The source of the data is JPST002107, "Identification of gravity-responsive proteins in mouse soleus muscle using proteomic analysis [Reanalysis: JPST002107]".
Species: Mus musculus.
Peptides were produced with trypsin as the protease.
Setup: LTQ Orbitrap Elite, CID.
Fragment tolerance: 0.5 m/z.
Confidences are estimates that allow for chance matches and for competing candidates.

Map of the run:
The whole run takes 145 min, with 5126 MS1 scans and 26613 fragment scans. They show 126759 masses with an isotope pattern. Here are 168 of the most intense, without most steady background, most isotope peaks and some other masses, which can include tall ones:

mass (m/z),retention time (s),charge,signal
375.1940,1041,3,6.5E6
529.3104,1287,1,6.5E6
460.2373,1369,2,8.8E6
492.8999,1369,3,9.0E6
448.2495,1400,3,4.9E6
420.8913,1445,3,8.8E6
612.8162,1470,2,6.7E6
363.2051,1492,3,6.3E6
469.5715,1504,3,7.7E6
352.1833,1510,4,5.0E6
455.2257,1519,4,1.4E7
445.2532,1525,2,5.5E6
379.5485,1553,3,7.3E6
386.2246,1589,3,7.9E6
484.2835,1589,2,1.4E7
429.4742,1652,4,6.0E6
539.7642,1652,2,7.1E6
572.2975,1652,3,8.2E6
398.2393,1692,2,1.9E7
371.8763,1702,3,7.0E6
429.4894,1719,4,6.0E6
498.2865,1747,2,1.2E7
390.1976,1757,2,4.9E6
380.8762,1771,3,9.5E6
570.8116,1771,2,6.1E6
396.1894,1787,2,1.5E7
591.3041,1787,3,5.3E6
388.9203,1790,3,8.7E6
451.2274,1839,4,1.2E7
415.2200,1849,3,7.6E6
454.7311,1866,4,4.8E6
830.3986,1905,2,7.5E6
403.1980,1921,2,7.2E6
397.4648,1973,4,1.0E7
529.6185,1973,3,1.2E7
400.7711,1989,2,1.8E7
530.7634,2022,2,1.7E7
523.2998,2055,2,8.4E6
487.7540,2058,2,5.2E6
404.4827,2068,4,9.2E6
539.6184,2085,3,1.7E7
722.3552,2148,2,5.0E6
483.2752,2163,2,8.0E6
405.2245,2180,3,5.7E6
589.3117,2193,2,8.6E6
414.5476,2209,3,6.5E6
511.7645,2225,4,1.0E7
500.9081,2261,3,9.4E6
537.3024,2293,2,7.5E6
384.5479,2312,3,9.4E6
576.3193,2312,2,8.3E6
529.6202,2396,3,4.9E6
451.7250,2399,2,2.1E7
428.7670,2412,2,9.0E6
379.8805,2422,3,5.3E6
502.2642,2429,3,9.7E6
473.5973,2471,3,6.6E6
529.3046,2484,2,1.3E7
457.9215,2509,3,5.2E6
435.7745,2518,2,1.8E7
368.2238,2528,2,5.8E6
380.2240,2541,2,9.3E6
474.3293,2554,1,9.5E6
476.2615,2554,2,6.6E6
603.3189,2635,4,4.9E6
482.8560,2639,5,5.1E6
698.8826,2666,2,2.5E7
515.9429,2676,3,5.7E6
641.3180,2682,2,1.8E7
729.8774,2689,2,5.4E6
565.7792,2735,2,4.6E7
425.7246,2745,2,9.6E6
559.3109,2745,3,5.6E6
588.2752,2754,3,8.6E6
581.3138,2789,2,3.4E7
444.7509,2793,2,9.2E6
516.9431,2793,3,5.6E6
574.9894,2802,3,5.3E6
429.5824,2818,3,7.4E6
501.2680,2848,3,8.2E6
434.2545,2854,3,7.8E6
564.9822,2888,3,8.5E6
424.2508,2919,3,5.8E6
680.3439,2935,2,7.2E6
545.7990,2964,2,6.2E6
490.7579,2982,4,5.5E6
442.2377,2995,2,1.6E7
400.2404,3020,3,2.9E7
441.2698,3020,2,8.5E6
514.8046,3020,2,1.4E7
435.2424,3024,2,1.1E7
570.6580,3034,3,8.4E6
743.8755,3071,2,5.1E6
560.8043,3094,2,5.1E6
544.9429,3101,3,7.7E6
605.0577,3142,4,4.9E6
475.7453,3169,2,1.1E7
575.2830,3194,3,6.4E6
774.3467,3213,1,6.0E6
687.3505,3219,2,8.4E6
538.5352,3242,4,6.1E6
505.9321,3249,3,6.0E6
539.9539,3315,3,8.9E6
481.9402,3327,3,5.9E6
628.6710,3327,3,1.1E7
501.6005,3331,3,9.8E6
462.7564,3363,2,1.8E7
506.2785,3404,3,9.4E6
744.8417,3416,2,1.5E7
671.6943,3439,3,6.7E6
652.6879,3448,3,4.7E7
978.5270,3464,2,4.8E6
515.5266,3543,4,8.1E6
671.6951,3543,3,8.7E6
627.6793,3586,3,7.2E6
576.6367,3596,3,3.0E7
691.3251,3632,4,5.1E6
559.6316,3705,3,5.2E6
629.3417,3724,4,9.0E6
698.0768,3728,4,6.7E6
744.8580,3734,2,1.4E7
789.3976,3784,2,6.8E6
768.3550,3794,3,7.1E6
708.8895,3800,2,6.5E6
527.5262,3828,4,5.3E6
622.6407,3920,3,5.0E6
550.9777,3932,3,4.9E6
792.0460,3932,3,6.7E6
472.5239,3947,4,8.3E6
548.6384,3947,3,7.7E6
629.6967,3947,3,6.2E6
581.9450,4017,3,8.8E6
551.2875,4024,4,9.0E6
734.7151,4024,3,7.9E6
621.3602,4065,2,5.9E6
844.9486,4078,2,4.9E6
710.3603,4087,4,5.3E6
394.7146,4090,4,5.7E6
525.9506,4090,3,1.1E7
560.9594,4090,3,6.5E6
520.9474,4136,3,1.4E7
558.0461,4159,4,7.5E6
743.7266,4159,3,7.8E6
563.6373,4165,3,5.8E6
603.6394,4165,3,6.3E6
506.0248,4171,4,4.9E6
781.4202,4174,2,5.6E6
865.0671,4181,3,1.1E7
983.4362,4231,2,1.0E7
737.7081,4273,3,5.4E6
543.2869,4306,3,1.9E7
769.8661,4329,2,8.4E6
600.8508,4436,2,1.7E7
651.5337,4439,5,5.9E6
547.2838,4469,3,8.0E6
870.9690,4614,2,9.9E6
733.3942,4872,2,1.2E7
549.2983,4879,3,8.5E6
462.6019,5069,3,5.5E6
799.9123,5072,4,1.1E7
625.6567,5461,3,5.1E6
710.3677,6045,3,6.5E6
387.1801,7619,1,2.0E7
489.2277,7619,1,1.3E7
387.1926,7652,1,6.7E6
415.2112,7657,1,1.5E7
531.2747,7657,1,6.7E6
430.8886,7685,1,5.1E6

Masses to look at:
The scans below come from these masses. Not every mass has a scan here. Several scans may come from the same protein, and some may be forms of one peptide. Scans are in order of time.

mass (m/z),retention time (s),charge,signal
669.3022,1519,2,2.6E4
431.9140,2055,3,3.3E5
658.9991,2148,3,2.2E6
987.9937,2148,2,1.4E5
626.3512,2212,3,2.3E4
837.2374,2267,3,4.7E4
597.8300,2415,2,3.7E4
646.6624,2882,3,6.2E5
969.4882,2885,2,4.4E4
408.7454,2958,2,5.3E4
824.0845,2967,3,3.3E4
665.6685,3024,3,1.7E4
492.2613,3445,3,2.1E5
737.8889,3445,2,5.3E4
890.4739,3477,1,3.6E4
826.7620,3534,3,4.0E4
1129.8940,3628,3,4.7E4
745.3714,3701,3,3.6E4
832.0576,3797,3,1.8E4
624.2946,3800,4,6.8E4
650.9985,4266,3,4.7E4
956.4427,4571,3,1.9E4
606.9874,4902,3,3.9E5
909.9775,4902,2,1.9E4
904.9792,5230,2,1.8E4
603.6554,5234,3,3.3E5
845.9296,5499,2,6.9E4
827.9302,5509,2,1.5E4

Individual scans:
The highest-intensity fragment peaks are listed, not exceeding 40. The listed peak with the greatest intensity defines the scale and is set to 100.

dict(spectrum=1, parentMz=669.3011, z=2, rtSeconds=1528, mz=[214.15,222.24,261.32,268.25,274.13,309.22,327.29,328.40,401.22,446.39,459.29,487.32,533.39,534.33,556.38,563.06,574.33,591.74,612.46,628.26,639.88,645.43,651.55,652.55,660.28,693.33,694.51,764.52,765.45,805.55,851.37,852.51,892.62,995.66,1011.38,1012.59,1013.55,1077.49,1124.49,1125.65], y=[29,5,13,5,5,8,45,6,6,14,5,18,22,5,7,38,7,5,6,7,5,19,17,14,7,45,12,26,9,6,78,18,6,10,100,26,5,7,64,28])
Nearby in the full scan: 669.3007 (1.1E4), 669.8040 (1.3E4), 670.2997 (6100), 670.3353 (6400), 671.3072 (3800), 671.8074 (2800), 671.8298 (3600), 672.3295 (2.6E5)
ID: NVLC[+57.0215]SAC[+57.0215]SGQGGK
Est. probability: 0.99
Protein: DnaJ homolog subfamily A member 2 (Dnaja2, Q9QYJ0)
What each peak is: 1011.38 (y10) | 851.37 (y9) | 1124.49 (y11) | 693.33 (y7) | 327.29 (b3) | 563.06 (y11^2) | 214.15 (b2) | 1125.65 (y11 isotope) | 764.52 (y8) | 533.39 (y6) | 645.43 (b6) | 487.32 (b4) | 852.51 (y9 isotope) | 446.39 (y5) | 261.32 (y3) | 694.51 (y7 isotope) | 765.45 (y8 isotope) | 309.22 (b3-H2O) | 660.28 (prec-H2O^2) | 1077.49 (b10) | 628.26 (b6-NH3) | 574.33 (b5) | 556.38 (b5-H2O) | 805.55 (b7) | 892.62 (b8) | 612.46 (y12^2) | 459.29 (a4) | 534.33 (y6 isotope)

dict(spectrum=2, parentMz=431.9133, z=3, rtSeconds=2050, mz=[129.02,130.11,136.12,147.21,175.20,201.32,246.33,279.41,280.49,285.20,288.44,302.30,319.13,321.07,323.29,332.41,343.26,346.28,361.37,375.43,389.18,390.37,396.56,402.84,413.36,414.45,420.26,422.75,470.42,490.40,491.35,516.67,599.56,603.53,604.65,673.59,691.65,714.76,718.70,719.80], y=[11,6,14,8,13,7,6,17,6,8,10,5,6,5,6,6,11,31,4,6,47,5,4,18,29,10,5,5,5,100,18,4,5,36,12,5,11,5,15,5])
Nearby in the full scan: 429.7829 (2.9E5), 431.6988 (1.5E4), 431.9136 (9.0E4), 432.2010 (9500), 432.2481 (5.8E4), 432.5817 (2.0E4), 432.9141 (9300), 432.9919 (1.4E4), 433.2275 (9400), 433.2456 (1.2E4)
ID: RQKYDITTLR
Est. probability: 0.99
Protein: Troponin T, fast skeletal muscle (Tnnt3, Q9QZ47)
What each peak is: 490.40 (y4) | 389.18 (y3) | 603.53 (y5) | 346.28 (b5^2) | 413.36 (b3) | 402.84 (b6^2) | 491.35 (y4 isotope) | 718.70 (y6) | 136.12 (imm(Y)) | 175.20 (y1) | 604.65 (y5 isotope) | 691.65 (b5) | 414.45 (b3 isotope) | 288.44 (y2) | 285.20 (b2) | 390.37 (y3 isotope) | 302.30 (y5^2) | 719.80 (y6 isotope)

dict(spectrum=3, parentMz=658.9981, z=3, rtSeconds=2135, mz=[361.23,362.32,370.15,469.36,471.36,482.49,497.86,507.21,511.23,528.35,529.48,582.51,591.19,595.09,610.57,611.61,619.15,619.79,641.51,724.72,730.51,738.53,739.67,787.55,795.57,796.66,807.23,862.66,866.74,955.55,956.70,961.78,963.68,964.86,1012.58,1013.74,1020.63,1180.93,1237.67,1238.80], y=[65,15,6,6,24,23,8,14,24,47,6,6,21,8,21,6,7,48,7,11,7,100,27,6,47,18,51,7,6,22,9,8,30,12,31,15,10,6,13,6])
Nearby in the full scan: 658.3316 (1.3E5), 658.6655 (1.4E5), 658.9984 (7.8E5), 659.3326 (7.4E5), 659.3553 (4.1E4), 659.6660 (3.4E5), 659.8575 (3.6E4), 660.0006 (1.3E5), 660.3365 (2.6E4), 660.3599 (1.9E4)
ID: NGDRGETGPAGPAGPIGPAGAR
Est. probability: 0.90
Protein: Collagen alpha-1(I) chain (Col1a1, P11087)
What each peak is: 738.53 (y8) | 795.57 (y9) | 528.35 (y6) | 1012.58 (b11) | 963.68 (y11) | 739.67 (y8 isotope) | 511.23 (y12^2 or y6-NH3) | 471.36 (y5) | 482.49 (y11^2) | 955.55 (b10) | 610.57 (b14-H2O^2) | 591.19 (b13^2) | 796.66 (y9 isotope) | 1013.74 (b11 isotope) | 507.21 (b11^2) | 1237.67 (b14) | 964.86 (y11 isotope) | 724.72 (b16^2) | 1020.63 (y12) | 956.70 (b10 isotope) | 595.09 (y14^2) | 497.86 (b11-H2O^2) | 641.51 (y7) | 730.51 (b7) | 866.74 (y10) | 1238.80 (b14 isotope) | 529.48 (y6 isotope) | 787.55 (b8)

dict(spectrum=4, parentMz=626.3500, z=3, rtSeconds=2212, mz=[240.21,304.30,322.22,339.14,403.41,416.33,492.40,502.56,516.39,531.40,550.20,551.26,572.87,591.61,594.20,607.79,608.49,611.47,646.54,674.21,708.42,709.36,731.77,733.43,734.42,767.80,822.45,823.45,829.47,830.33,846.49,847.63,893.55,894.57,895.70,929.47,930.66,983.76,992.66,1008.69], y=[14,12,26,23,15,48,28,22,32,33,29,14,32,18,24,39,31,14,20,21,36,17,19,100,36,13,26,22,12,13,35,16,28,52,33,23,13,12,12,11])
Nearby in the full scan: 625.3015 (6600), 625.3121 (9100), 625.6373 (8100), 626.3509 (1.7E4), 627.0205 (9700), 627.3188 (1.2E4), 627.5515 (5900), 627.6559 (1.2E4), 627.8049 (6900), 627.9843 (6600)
ID: [+57.0215]-RKPLNIDHLSDDKLR
Est. probability: 0.30
Other candidates: RK[+57.0215]PLNIDHLSDDKLR (0.30)
Positional isomers that this scan does not fully resolve.
Protein: Troponin T, fast skeletal muscle (Tnnt3, Q9QZ47), if the peptide is right
What each peak is for the first candidate: 733.43 (y6) | 894.57 (b7) | 416.33 (y3) | 734.42 (y6 isotope) | 846.49 (y7) | 895.70 (b7 isotope) | 531.40 (y4) | 572.87 (b9^2) | 516.39 (b8^2) | 550.20 (y9^2) | 492.40 (y8^2) | 674.21 (b11^2) | 646.54 (y5) | 731.77 (b12^2) | 847.63 (y7 isotope) | 829.47 (y7-NH3)

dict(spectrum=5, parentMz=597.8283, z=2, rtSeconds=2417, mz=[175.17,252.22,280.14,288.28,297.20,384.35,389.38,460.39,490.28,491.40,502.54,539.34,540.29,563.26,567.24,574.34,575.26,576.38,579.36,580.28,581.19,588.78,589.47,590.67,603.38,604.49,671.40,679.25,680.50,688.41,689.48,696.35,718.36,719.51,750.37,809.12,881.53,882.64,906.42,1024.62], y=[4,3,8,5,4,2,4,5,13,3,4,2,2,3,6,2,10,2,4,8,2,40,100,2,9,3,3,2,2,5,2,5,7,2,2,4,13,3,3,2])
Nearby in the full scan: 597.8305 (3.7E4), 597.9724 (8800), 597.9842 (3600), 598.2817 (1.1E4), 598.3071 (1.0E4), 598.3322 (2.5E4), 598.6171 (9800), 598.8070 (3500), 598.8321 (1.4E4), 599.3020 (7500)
ID: QK[+57.0215]YDITTLR
Est. probability: 0.35
Other candidates: [+57.0215]-QKYDITTLR (0.35)
Positional isomers that this scan does not fully resolve.
Protein: Troponin T, fast skeletal muscle (Tnnt3, Q9QZ47), if the peptide is right
What each peak is for the first candidate: 588.78 (prec-H2O^2) | 881.53 (y7) | 490.28 (y4) | 575.26 (b4-NH3) | 603.38 (y5) | 718.36 (y6) | 688.41 (b5-NH3) | 460.39 (b3-NH3) | 288.28 (y2) | 297.20 (b2-NH3) | 175.17 (y1) | 389.38 (y3) | 491.40 (y4 isotope) | 882.64 (y7 isotope) | 604.49 (y5 isotope) | 574.34 (b4-H2O) | 576.38 (b4-NH3 isotope) | 689.48 (b5-NH3 isotope) | 719.51 (y6 isotope)

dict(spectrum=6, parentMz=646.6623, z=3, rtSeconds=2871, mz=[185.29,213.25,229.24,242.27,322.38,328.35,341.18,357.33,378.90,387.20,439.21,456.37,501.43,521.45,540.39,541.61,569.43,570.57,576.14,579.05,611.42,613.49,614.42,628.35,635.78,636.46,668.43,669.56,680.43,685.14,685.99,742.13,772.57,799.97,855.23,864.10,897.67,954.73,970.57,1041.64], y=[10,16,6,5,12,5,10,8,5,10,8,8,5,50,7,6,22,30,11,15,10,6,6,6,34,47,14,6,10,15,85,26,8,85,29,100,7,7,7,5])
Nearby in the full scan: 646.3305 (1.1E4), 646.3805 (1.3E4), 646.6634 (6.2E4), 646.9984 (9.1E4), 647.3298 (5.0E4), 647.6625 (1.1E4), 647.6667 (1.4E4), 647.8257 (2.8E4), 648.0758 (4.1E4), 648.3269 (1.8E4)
ID: VLQDLVNDGPDDRPAGTR
Est. probability: 0.99
Protein: PDZ and LIM domain protein 3 (Pdlim3, A0A1B0GSX6)
What each peak is: 521.45 (y10^2) | 635.78 (y12^2) | 742.13 (y14^2) | 569.43 (b5) | 213.25 (b2) | 579.05 (y11^2) | 668.43 (b6) | 576.14 (y16^3) | 185.29 (a2) | 387.20 (y4-NH3 or y7^2) | 341.18 (b3) | 456.37 (b4) | 439.21 (b4-NH3) | 772.57 (y7) | 897.67 (b8) | 954.73 (b9) | 669.56 (b6 isotope) | 501.43 (y5) | 1041.64 (y10)

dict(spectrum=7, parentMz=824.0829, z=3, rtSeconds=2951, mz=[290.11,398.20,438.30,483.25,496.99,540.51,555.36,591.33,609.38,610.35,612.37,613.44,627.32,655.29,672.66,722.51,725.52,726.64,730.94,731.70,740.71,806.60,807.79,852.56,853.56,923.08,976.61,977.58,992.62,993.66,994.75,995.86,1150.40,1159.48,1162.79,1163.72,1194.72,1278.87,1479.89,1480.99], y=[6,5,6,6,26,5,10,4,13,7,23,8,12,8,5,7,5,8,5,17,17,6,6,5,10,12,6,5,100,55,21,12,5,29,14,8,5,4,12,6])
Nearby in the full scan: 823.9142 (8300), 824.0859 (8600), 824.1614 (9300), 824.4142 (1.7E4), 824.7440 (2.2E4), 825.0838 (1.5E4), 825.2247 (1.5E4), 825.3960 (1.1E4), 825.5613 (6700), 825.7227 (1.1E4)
ID: GPP[+15.9949]GSAGSPGKDGLNGLP[+15.9949]GPIGP[+15.9949]P[+15.9949]GPR
Est. probability: 0.15
Other candidates: GPP[+15.9949]GSAGSPGKDGLNGLP[+15.9949]GPIGPP[+15.9949]GP[+15.9949]R (0.15)
Positional isomers that this scan does not fully resolve.
Protein: Collagen alpha-1(I) chain (Col1a1, P11087), if the peptide is right
What each peak is for the first candidate: 992.62 (y10) | 993.66 (y10 isotope) | 496.99 (y10^2) | 612.37 (y6) | 1162.79 (y12) | 609.38 (b8-H2O or y19-H2O^3) | 627.32 (b8) | 555.36 (y5) | 655.29 (b15^2) | 1163.72 (y12 isotope) | 613.44 (y6 isotope) | 483.25 (b6) | 730.94 (b17-H2O^2) | 1194.72 (b14) | 725.52 (y7)

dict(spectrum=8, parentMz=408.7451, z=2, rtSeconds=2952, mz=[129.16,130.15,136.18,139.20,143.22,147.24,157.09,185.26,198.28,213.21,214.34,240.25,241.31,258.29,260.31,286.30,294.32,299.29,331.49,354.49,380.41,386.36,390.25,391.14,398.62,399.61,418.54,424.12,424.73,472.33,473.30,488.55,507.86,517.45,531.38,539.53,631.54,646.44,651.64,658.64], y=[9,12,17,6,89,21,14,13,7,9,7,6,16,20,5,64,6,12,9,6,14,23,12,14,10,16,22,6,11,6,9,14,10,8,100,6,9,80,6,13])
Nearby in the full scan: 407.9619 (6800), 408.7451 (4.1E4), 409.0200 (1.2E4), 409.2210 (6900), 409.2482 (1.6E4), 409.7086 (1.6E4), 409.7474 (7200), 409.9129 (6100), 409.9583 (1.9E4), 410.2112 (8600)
ID: [+57.0215]-IDLSAIK
Est. probability: 0.90
Protein: Myosin light chain 1/3, skeletal muscle isoform (Myl1, P05977) (or a close relative)
What each peak is: 531.38 (y5) | 143.22 (a1) | 646.44 (y6) | 286.30 (b2) | 418.54 (y4) | 147.24 (y1) | 258.29 (a2) | 130.15 (y1-NH3) | 129.16 (y1-H2O) | 331.49 (y3) | 539.53 (b5-H2O) | 260.31 (y2)

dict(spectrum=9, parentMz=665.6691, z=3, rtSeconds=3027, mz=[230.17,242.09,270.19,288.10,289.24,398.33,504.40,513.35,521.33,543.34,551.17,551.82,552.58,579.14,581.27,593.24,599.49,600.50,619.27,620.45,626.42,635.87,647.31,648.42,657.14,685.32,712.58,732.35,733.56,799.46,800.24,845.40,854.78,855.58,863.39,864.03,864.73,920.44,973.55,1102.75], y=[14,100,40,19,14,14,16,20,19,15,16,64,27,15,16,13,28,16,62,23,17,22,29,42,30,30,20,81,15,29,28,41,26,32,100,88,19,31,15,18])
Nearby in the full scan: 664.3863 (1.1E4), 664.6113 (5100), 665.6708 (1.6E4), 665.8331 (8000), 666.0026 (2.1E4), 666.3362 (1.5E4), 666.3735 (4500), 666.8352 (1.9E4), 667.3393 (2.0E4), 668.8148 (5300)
Against scan 6, the neutral mass is about 57.02 Da heavier. Shared peaks include scan 6's y10^2, y11^2 and y12^2. Shifted by that mass: that scan's b2 to 270.19, b3 to 398.33, b4 to 513.35, b5 to 626.42.
ID: [+57.0215]-VLQDLVNDGPDDRPAGTR
Est. probability: 0.85
Protein: PDZ and LIM domain protein 3 (Pdlim3, A0A1B0GSX6)
What each peak is: 863.39 (y16^2) | 242.09 (a2) | 270.19 (b2) | 920.44 (y17^2) | 657.14 (y6) | 685.32 (y13^2) | 799.46 (y15^2) | 635.87 (y12^2) | 513.35 (b4) | 521.33 (y10^2) | 626.42 (b5) | 579.14 (y11^2) | 398.33 (b3)

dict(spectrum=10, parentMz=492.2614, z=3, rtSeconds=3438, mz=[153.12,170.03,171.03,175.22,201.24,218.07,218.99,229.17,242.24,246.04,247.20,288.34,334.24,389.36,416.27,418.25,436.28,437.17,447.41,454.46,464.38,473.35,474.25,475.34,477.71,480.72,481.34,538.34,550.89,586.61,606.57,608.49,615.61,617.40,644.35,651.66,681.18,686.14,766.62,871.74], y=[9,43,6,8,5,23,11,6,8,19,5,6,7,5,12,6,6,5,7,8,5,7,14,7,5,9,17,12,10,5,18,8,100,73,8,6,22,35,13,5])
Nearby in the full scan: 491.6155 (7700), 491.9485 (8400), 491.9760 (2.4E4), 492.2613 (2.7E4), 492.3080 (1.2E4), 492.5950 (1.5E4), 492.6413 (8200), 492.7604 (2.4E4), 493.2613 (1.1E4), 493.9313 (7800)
ID: NMEQTVKDLQLR
Est. probability: 0.99
Protein: Myosin-2 (Myh2, G3UW82)
What each peak is: 615.61 (y10^2) | 218.07 (a2) | 681.18 (y11^2) | 246.04 (b2) | 606.57 (y10-H2O^2) | 416.27 (y3) | 550.89 (y9^2) | 454.46 (y11^3) | 175.22 (y1) | 644.35 (y5) | 288.34 (y2) | 436.28 (y7^2) | 229.17 (b2-NH3)

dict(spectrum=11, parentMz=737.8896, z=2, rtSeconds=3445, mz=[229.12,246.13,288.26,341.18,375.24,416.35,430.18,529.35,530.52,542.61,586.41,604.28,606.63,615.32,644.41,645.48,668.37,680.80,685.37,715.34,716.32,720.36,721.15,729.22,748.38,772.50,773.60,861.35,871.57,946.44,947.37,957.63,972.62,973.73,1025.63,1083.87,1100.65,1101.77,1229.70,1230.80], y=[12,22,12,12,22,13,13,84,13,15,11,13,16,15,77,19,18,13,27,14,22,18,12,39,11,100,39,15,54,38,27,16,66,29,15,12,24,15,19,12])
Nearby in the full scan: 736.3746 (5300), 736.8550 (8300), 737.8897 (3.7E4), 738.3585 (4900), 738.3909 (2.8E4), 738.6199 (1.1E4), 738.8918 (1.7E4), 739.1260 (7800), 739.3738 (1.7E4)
Same neutral mass as scan 10, in a different charge state and at about the same time. Recurring here: that scan's b2, y2, y3, y5, y10^2 and y11^2.
ID: NMEQTVKDLQLR
Est. probability: 0.99
Protein: Myosin-2 (Myh2, G3UW82)
What each peak is: 772.50 (y6) | 529.35 (y4) | 644.41 (y5) | 972.62 (y8) | 871.57 (y7) | 729.22 (prec-H2O^2) | 773.60 (y6 isotope) | 946.44 (b8) | 973.73 (y8 isotope) | 947.37 (b8 isotope) | 685.37 (b6-H2O) | 1100.65 (y9) | 246.13 (b2) | 375.24 (b3) | 645.48 (y5 isotope) | 1229.70 (y10) | 615.32 (y10^2) | 1101.77 (y9 isotope) | 680.80 (y11^2) | 530.52 (y4 isotope) | 604.28 (b5) | 416.35 (y3) | 288.26 (y2) | 229.12 (b2-NH3) | 1230.80 (y10 isotope)

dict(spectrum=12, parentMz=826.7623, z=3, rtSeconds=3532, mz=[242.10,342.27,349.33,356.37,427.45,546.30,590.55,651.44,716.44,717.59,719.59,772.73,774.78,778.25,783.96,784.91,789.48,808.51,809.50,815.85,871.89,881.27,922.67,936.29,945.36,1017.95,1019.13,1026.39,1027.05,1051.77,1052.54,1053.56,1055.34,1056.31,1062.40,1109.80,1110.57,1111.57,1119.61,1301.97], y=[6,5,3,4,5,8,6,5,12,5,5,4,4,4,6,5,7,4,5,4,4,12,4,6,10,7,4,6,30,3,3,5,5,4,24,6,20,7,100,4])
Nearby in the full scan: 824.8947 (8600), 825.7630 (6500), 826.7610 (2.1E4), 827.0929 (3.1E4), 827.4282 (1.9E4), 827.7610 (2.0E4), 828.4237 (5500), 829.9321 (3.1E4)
ID: LQLSKNVLC[+57.0215]SAC[+57.0215]SGQGGKSGAVQK as its M+1 isotope
Est. probability: 0.75
Protein: DnaJ homolog subfamily A member 2 (Dnaja2, Q9QYJ0), if the peptide is right
What each peak is: 1062.40 (y21^2) | 881.27 (b17^2) | 945.36 (b18^2) | 1109.80 (y22-H2O^2) | 242.10 (b2) | 427.45 (y4-H2O) | 356.37 (y3-H2O)

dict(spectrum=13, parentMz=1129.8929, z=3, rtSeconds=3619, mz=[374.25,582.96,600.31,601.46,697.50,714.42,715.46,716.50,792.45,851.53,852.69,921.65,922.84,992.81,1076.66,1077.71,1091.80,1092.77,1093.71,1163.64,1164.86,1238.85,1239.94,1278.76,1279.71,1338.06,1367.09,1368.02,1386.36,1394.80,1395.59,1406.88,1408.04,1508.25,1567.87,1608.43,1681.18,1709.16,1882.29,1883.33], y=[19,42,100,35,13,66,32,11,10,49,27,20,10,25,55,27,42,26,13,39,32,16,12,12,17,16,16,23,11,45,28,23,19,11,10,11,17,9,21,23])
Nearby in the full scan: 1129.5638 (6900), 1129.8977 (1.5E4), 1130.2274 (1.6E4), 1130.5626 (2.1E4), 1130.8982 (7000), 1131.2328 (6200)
ID: RLLGPQNAAAVFQAQNSDVQDSPQHNPEQAR as its M+1 isotope
Est. probability: 0.50
Other candidates: RLLGPQNAAAVFQAQN[+0.9840]SDVQDSPQHNPEQAR (0.15); RLLGPQNAAAVFQ[+0.9840]AQNSDVQDSPQHNPEQAR (0.05); RLLGPQNAAAVFQAQ[+0.9840]NSDVQDSPQHNPEQAR (0.05)
Protein: Myotilin (Myot, Q9JIF9), if the peptide is right
What each peak is for the first candidate: 600.31 (y5) | 714.42 (y6) | 1076.66 (y9) | 851.53 (y7) | 1091.80 (b11) | 1163.64 (y10) | 601.46 (y5 isotope) | 715.46 (y6 isotope) | 1077.71 (y9 isotope) | 852.69 (y7 isotope) | 1092.77 (b11 isotope) | 992.81 (b10) | 1406.88 (y12) | 1883.33 (b18 isotope) | 1882.29 (b18) | 921.65 (b9) | 1408.04 (y12 isotope) | 374.25 (y3) | 1238.85 (b12) | 1367.09 (b13) | 697.50 (y6-NH3) | 1239.94 (b12 isotope) | 1278.76 (y11) | 922.84 (b9 isotope)

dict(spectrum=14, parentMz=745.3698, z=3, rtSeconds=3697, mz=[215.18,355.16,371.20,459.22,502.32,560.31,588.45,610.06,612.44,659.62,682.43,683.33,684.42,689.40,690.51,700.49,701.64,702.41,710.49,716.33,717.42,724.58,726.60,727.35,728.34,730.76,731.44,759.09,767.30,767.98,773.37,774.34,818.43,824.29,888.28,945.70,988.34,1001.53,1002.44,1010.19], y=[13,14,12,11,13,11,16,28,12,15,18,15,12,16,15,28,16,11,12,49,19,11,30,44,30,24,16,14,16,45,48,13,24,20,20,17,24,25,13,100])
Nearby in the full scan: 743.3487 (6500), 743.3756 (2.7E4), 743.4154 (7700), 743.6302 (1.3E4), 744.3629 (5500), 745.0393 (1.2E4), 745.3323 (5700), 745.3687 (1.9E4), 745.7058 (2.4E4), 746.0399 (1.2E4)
ID: TLEDQVSELKSK[+58.0055]EEEQQR
Est. probability: 0.40
Other candidates: TLEDQVSELK[+58.0055]SKEEEQQR (0.30)
Positional isomers that this scan does not fully resolve.
Protein: Myosin-2 (Myh2, G3UW82) (or a close relative), if the peptide is right
What each peak is for the first candidate: 1010.19 (y16^2) | 773.37 (b7 or b13^2) | 818.43 (y6) | 731.44 (y11^2) | 689.40 (y5) | 215.18 (b2) | 560.31 (y4) | 459.22 (b4)

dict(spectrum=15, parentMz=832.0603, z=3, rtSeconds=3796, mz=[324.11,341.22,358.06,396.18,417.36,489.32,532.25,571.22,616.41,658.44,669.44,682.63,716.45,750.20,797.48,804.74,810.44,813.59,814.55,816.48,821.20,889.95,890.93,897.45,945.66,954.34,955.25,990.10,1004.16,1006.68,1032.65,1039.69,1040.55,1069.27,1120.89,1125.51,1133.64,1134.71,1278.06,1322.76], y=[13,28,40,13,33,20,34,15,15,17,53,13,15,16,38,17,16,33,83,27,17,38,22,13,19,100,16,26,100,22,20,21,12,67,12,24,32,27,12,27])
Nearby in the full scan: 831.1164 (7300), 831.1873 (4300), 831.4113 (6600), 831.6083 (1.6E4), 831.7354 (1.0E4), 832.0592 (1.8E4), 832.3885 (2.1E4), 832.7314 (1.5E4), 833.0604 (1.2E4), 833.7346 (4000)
ID: NNEMVQFNTDRISLYHDNAGR
Est. probability: 0.99
Protein: Myotilin (Myot, Q9JIF9)
What each peak is: 954.34 (y16^2) | 1069.27 (y18^2) | 669.44 (y6) | 889.95 (y15^2) | 532.25 (y5) | 417.36 (y4) | 1133.64 (y19^2) | 341.22 (b3-NH3) | 816.48 (y14^2) | 1039.69 (b17^2) | 1032.65 (y9) | 489.32 (b4) | 945.66 (y8) | 716.45 (b6)

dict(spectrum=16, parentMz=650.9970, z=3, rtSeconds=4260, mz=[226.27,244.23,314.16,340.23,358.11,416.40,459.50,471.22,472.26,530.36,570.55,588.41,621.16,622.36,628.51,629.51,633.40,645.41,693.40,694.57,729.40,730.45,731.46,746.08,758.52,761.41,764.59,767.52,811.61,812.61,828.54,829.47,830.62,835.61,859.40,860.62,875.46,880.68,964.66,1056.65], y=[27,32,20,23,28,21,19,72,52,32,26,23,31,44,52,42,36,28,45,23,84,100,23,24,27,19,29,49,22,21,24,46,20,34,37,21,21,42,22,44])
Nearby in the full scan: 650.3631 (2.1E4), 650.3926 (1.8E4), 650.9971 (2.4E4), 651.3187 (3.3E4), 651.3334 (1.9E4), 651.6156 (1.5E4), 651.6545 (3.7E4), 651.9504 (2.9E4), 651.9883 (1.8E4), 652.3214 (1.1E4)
ID: DSEEERIKEAAAYIAQK
Est. probability: 0.99
Protein: Myomesin-1 (Myom1, Q62234)
What each peak is: 693.40 (y6) | 622.36 (y5) | 859.40 (b7) | 835.61 (y8) | 764.59 (y7) | 645.41 (prec-H2O^3) | 746.08 (y13^2) | 694.57 (y6 isotope) | 964.66 (y9) | 875.46 (y15^2) | 314.16 (b3-H2O) | 459.50 (y4)

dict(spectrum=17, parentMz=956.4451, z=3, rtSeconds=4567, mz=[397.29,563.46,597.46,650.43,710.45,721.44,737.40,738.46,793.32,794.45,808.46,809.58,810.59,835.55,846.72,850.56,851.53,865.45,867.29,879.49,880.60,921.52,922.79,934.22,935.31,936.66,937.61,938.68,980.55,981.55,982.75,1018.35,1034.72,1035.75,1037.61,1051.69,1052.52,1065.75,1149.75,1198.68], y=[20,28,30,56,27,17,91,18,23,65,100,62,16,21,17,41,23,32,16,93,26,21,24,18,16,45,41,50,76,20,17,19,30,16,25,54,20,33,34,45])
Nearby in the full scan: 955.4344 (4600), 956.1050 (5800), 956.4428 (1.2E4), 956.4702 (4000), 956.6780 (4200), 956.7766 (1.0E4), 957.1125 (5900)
ID: none found

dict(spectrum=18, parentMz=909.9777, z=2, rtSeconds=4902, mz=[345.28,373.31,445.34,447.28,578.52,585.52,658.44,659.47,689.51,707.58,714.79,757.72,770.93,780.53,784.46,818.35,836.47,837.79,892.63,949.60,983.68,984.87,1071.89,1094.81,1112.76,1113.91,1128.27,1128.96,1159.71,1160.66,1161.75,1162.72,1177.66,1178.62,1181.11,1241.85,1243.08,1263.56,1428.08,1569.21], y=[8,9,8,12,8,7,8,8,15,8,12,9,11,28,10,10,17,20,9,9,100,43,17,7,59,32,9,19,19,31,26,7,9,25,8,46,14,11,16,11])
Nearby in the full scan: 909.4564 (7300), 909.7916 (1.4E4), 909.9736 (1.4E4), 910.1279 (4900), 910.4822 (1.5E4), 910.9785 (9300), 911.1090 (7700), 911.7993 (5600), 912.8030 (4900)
ID: LFMWEEPEVQAALKK
Est. probability: 0.90
Protein: C->U-editing enzyme APOBEC-2 (Apobec2, Q9WV35)
What each peak is: 983.68 (y9) | 1112.76 (y10) | 1241.85 (y11) | 984.87 (y9 isotope) | 1113.91 (y10 isotope) | 836.47 (b6) | 1428.08 (y12) | 689.51 (b5-H2O) | 714.79 (y12^2) | 818.35 (b6-H2O) | 757.72 (y7) | 707.58 (b5) | 578.52 (b4) | 658.44 (y6) | 1094.81 (y10-H2O)

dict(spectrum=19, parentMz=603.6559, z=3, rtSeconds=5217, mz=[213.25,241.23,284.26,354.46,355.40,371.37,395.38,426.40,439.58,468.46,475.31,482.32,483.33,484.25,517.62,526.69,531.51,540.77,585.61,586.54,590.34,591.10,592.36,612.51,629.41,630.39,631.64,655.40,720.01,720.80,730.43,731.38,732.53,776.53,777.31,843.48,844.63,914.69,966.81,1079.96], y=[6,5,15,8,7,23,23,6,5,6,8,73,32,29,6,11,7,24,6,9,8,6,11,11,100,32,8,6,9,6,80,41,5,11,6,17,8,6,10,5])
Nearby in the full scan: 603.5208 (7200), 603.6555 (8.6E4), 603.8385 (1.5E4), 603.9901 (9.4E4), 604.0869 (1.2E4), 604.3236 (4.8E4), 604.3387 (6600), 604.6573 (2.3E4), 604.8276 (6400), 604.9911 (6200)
ID: C[+57.0215]PLLKPWALTFSYGR
Est. probability: 0.99
Protein: Fructose-bisphosphate aldolase A (Aldoa, P05064)
What each peak is: 629.41 (y5) | 730.43 (y6) | 482.32 (y4) | 731.38 (y6 isotope) | 483.33 (y4 isotope) | 630.39 (y5 isotope) | 540.77 (b9^2) | 371.37 (b3) | 395.38 (y3) | 843.48 (y7) | 612.51 (b5) | 776.53 (y13^2) | 966.81 (b8) | 720.01 (y12^2) | 844.63 (y7 isotope) | 531.51 (b9-H2O^2) | 914.69 (y8) | 439.58 (b7-H2O^2)

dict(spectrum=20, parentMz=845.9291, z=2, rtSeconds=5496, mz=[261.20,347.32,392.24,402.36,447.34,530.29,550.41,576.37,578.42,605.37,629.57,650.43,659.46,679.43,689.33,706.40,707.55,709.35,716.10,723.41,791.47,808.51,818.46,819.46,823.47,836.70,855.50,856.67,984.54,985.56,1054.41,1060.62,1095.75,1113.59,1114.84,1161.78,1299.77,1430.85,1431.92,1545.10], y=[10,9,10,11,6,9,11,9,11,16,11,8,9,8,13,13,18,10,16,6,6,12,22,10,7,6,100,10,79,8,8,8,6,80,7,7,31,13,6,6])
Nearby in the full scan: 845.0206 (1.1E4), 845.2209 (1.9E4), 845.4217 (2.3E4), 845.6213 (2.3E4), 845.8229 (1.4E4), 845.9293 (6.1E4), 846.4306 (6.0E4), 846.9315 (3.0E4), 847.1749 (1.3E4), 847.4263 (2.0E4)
Compared with scan 18, the neutral mass is about 128.10 Da lighter. Recurring here: scan 18's b4 and b5. Moved by the same mass: that scan's y6 to 530.29 (y5 here), y7 to 629.57 (y6 here), y9 to 855.50 (y8 here), y10 to 984.54 (y9 here), y11 to 1113.59 (y10 here).
ID: LFMWEEPEVQAALK
Est. probability: 0.99
Protein: C->U-editing enzyme APOBEC-2 (Apobec2, Q9WV35)
What each peak is: 855.50 (y8) | 1113.59 (y10) | 984.54 (y9) | 1299.77 (y11) | 818.46 (b6-H2O) | 707.55 (b5) | 716.10 (y12^2) | 689.33 (b5-H2O) | 1430.85 (y12) | 808.51 (a6) | 402.36 (y4) | 578.42 (b4) | 550.41 (a4) | 629.57 (y6) | 392.24 (b3) | 856.67 (y8 isotope) | 261.20 (b2) | 819.46 (b6-H2O isotope) | 530.29 (y5) | 985.56 (y9 isotope) | 650.43 (y11^2) | 679.43 (a5) | 1161.78 (b9) | 1431.92 (y12 isotope) | 1545.10 (b13) | 1095.75 (y10-H2O)

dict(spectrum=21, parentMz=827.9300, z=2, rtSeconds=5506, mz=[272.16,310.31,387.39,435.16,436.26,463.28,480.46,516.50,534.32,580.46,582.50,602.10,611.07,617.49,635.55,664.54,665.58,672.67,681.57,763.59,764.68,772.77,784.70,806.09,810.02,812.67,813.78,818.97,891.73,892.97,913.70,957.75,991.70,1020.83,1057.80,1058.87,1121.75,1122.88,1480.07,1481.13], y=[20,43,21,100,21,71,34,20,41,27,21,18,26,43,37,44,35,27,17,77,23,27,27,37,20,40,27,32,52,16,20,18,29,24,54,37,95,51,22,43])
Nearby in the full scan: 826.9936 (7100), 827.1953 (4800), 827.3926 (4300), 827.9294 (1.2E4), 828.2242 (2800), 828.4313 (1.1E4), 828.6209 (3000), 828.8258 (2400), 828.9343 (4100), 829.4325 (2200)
ID: C[+39.9949]QYVTEKVLAAVYK
Est. probability: 0.75
Protein: Fructose-bisphosphate aldolase A (Aldoa, P05064) (or a close relative), if the peptide is right
What each peak is: 435.16 (b3) | 1121.75 (y10) | 763.59 (y7) | 891.73 (y8) | 1122.88 (y10 isotope) | 664.54 (y6) | 310.31 (y2) | 534.32 (b4) | 635.55 (b5) | 480.46 (y4) | 818.97 (prec-H2O^2) | 991.70 (b8) | 611.07 (y11^2) | 1020.83 (y9) | 764.68 (y7 isotope) | 436.26 (b3 isotope) | 272.16 (b2) | 602.10 (y11-H2O^2)

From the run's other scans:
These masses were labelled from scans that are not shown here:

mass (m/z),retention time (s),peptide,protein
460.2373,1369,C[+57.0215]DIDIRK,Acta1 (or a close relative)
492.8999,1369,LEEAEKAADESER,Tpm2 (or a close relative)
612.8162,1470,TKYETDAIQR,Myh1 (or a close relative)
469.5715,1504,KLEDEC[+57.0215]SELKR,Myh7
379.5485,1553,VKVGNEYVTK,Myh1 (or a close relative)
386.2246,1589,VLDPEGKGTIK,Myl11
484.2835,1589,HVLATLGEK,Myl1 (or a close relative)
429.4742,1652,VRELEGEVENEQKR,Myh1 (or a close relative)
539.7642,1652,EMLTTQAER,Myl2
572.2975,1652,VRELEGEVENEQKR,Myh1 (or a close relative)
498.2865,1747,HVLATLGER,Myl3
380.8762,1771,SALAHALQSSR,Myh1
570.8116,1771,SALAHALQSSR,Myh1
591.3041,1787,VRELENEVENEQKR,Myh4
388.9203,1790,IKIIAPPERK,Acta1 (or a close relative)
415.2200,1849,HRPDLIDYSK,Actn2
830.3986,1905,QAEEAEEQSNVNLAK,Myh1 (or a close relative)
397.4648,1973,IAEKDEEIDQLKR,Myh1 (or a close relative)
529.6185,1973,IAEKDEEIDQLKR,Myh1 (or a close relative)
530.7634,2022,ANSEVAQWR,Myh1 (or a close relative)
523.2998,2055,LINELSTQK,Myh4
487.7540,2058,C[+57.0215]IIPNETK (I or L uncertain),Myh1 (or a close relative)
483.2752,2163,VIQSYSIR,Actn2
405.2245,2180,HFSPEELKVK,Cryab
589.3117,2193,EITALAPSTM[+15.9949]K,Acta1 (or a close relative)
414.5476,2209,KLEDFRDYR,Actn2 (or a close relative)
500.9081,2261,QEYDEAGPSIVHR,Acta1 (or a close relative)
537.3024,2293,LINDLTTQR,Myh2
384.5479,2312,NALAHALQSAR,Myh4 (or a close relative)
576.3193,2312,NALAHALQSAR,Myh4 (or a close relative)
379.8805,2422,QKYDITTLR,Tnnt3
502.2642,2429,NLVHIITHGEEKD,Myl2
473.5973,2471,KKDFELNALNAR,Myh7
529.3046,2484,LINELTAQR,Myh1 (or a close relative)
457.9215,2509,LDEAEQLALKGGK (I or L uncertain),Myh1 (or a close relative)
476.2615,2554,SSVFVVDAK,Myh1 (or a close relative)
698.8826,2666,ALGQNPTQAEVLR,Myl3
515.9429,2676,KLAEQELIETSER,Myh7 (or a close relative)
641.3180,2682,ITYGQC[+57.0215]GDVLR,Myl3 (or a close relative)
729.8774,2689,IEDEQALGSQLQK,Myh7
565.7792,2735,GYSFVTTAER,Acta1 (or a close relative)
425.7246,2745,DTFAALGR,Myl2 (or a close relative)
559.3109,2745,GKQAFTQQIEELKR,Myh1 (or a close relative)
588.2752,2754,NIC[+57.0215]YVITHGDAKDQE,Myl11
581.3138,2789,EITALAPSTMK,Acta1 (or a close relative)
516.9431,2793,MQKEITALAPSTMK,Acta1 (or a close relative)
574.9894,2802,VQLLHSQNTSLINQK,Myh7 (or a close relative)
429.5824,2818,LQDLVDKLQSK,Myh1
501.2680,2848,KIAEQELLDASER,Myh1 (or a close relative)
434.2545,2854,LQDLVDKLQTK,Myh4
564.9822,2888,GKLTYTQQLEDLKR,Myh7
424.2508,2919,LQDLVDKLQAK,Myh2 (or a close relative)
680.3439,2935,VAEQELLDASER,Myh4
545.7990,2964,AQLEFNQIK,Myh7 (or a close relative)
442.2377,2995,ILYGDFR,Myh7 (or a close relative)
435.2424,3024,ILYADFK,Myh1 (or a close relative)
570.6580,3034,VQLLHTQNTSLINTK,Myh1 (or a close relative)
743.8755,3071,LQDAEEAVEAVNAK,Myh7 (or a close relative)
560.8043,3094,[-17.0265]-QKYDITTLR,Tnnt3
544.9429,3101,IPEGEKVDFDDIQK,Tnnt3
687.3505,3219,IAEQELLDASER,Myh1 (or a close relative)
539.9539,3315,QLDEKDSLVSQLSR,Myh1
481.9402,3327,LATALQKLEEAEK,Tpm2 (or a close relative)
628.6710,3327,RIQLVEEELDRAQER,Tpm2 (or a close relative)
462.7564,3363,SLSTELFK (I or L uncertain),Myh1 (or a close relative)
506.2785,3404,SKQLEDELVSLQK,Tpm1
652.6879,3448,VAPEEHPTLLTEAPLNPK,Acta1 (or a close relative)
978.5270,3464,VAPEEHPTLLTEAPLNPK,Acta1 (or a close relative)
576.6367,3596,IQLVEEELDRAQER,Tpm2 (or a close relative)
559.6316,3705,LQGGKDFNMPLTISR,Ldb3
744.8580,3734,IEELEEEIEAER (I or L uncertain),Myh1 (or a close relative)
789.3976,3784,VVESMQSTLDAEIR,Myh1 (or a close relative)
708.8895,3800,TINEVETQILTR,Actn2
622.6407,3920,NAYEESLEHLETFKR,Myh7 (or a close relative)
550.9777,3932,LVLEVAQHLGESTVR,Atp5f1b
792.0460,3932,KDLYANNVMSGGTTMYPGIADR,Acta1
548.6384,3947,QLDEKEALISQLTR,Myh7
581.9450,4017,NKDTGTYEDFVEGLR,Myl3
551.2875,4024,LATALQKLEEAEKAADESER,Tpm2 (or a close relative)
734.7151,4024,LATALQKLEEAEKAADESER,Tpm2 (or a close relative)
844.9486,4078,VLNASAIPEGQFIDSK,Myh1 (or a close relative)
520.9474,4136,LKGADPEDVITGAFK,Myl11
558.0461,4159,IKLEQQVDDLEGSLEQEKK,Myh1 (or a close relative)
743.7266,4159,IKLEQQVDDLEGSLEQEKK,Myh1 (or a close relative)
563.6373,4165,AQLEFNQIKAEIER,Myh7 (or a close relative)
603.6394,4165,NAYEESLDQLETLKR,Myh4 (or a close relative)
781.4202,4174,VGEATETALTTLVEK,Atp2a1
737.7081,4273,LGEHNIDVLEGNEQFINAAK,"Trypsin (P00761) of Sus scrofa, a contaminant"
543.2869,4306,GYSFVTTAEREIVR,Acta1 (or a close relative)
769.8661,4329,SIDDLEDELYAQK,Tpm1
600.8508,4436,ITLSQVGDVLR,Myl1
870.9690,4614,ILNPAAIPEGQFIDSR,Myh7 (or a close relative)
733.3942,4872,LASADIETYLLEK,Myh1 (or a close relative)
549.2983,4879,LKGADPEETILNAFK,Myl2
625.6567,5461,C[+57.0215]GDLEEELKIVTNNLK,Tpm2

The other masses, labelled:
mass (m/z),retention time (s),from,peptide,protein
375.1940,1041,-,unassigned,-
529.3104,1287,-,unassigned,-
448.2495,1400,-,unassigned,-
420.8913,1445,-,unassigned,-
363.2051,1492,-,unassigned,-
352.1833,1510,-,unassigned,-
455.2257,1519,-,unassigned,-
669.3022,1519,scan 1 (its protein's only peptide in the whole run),NVLC[+57.0215]SAC[+57.0215]SGQGGK,Dnaja2 (rests on one peptide)
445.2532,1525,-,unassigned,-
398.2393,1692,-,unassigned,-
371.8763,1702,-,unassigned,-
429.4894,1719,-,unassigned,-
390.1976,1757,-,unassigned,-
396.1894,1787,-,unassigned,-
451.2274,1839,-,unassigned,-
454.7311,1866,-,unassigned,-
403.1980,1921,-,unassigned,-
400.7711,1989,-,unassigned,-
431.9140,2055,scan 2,RQKYDITTLR,Tnnt3
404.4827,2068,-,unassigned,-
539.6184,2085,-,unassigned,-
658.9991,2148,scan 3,NGDRGETGPAGPAGPIGPAGAR,Col1a1
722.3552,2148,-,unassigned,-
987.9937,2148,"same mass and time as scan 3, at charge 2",NGDRGETGPAGPAGPIGPAGAR,Col1a1
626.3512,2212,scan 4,[+57.0215]-RKPLNIDHLSDDKLR (only a guess),"Tnnt3, if the peptide is right"
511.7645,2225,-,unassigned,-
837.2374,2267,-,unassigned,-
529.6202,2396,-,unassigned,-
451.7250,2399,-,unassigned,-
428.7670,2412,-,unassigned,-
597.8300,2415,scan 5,QK[+57.0215]YDITTLR (only a guess),"Tnnt3, if the peptide is right"
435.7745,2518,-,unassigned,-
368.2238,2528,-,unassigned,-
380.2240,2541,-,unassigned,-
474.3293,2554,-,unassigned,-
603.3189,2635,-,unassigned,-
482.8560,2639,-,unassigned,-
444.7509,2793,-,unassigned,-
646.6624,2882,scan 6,VLQDLVNDGPDDRPAGTR,Pdlim3
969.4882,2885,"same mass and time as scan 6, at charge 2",VLQDLVNDGPDDRPAGTR,Pdlim3
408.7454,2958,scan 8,[+57.0215]-IDLSAIK,Myl1 (or a close relative)
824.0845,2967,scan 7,GPP[+15.9949]GSAGSPGKDGLNGLP[+15.9949]GPIGP[+15.9949]P[+15.9949]GPR (only a guess),"Col1a1, if the peptide is right"
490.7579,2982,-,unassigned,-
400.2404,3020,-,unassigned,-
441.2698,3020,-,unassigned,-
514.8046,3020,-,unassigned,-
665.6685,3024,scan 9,[+57.0215]-VLQDLVNDGPDDRPAGTR,Pdlim3
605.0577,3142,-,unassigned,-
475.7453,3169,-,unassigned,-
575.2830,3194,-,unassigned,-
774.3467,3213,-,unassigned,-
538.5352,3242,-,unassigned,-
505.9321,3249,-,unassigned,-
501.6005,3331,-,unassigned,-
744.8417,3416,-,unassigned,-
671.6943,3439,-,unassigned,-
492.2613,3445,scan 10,NMEQTVKDLQLR,Myh2
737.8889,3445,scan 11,NMEQTVKDLQLR,Myh2
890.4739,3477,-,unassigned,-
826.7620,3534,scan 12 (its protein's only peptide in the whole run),LQLSKNVLC[+57.0215]SAC[+57.0215]SGQGGKSGAVQK as its M+1 isotope (uncertain),"Dnaja2, if the peptide is right (rests on one peptide)"
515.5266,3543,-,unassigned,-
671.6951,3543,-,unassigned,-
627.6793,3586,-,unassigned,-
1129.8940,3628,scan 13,RLLGPQNAAAVFQAQNSDVQDSPQHNPEQAR as its M+1 isotope (uncertain),"Myot, if the peptide is right"
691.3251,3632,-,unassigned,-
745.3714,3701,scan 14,TLEDQVSELKSK[+58.0055]EEEQQR (only a guess),"Myh2 (or a close relative), if the peptide is right"
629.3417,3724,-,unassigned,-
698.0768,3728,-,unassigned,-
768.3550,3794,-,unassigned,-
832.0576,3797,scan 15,NNEMVQFNTDRISLYHDNAGR,Myot
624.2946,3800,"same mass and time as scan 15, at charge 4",NNEMVQFNTDRISLYHDNAGR,Myot
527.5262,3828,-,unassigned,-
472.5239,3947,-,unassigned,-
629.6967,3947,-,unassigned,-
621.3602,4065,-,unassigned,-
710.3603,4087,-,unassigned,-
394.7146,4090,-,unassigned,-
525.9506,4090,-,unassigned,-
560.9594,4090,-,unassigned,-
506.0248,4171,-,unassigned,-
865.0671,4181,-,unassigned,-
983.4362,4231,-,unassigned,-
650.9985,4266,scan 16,DSEEERIKEAAAYIAQK,Myom1
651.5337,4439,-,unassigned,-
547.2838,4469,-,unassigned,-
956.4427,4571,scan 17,unassigned,-
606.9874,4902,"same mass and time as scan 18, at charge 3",LFMWEEPEVQAALKK,Apobec2
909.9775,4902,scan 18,LFMWEEPEVQAALKK,Apobec2
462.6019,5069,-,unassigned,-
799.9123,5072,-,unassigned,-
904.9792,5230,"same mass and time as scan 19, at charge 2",C[+57.0215]PLLKPWALTFSYGR,Aldoa
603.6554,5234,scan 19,C[+57.0215]PLLKPWALTFSYGR,Aldoa
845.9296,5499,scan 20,LFMWEEPEVQAALK,Apobec2
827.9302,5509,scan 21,C[+39.9949]QYVTEKVLAAVYK (uncertain),"Aldoa (or a close relative), if the peptide is right"
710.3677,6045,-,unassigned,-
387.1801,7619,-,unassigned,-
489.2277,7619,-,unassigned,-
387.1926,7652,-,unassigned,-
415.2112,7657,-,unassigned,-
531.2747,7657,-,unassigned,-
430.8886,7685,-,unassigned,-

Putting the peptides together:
- Scans 18 and 20: 2 peptides of C->U-editing enzyme APOBEC-2 (Apobec2, Q9WV35). These scans cover residues 154-168 of its 224 residues.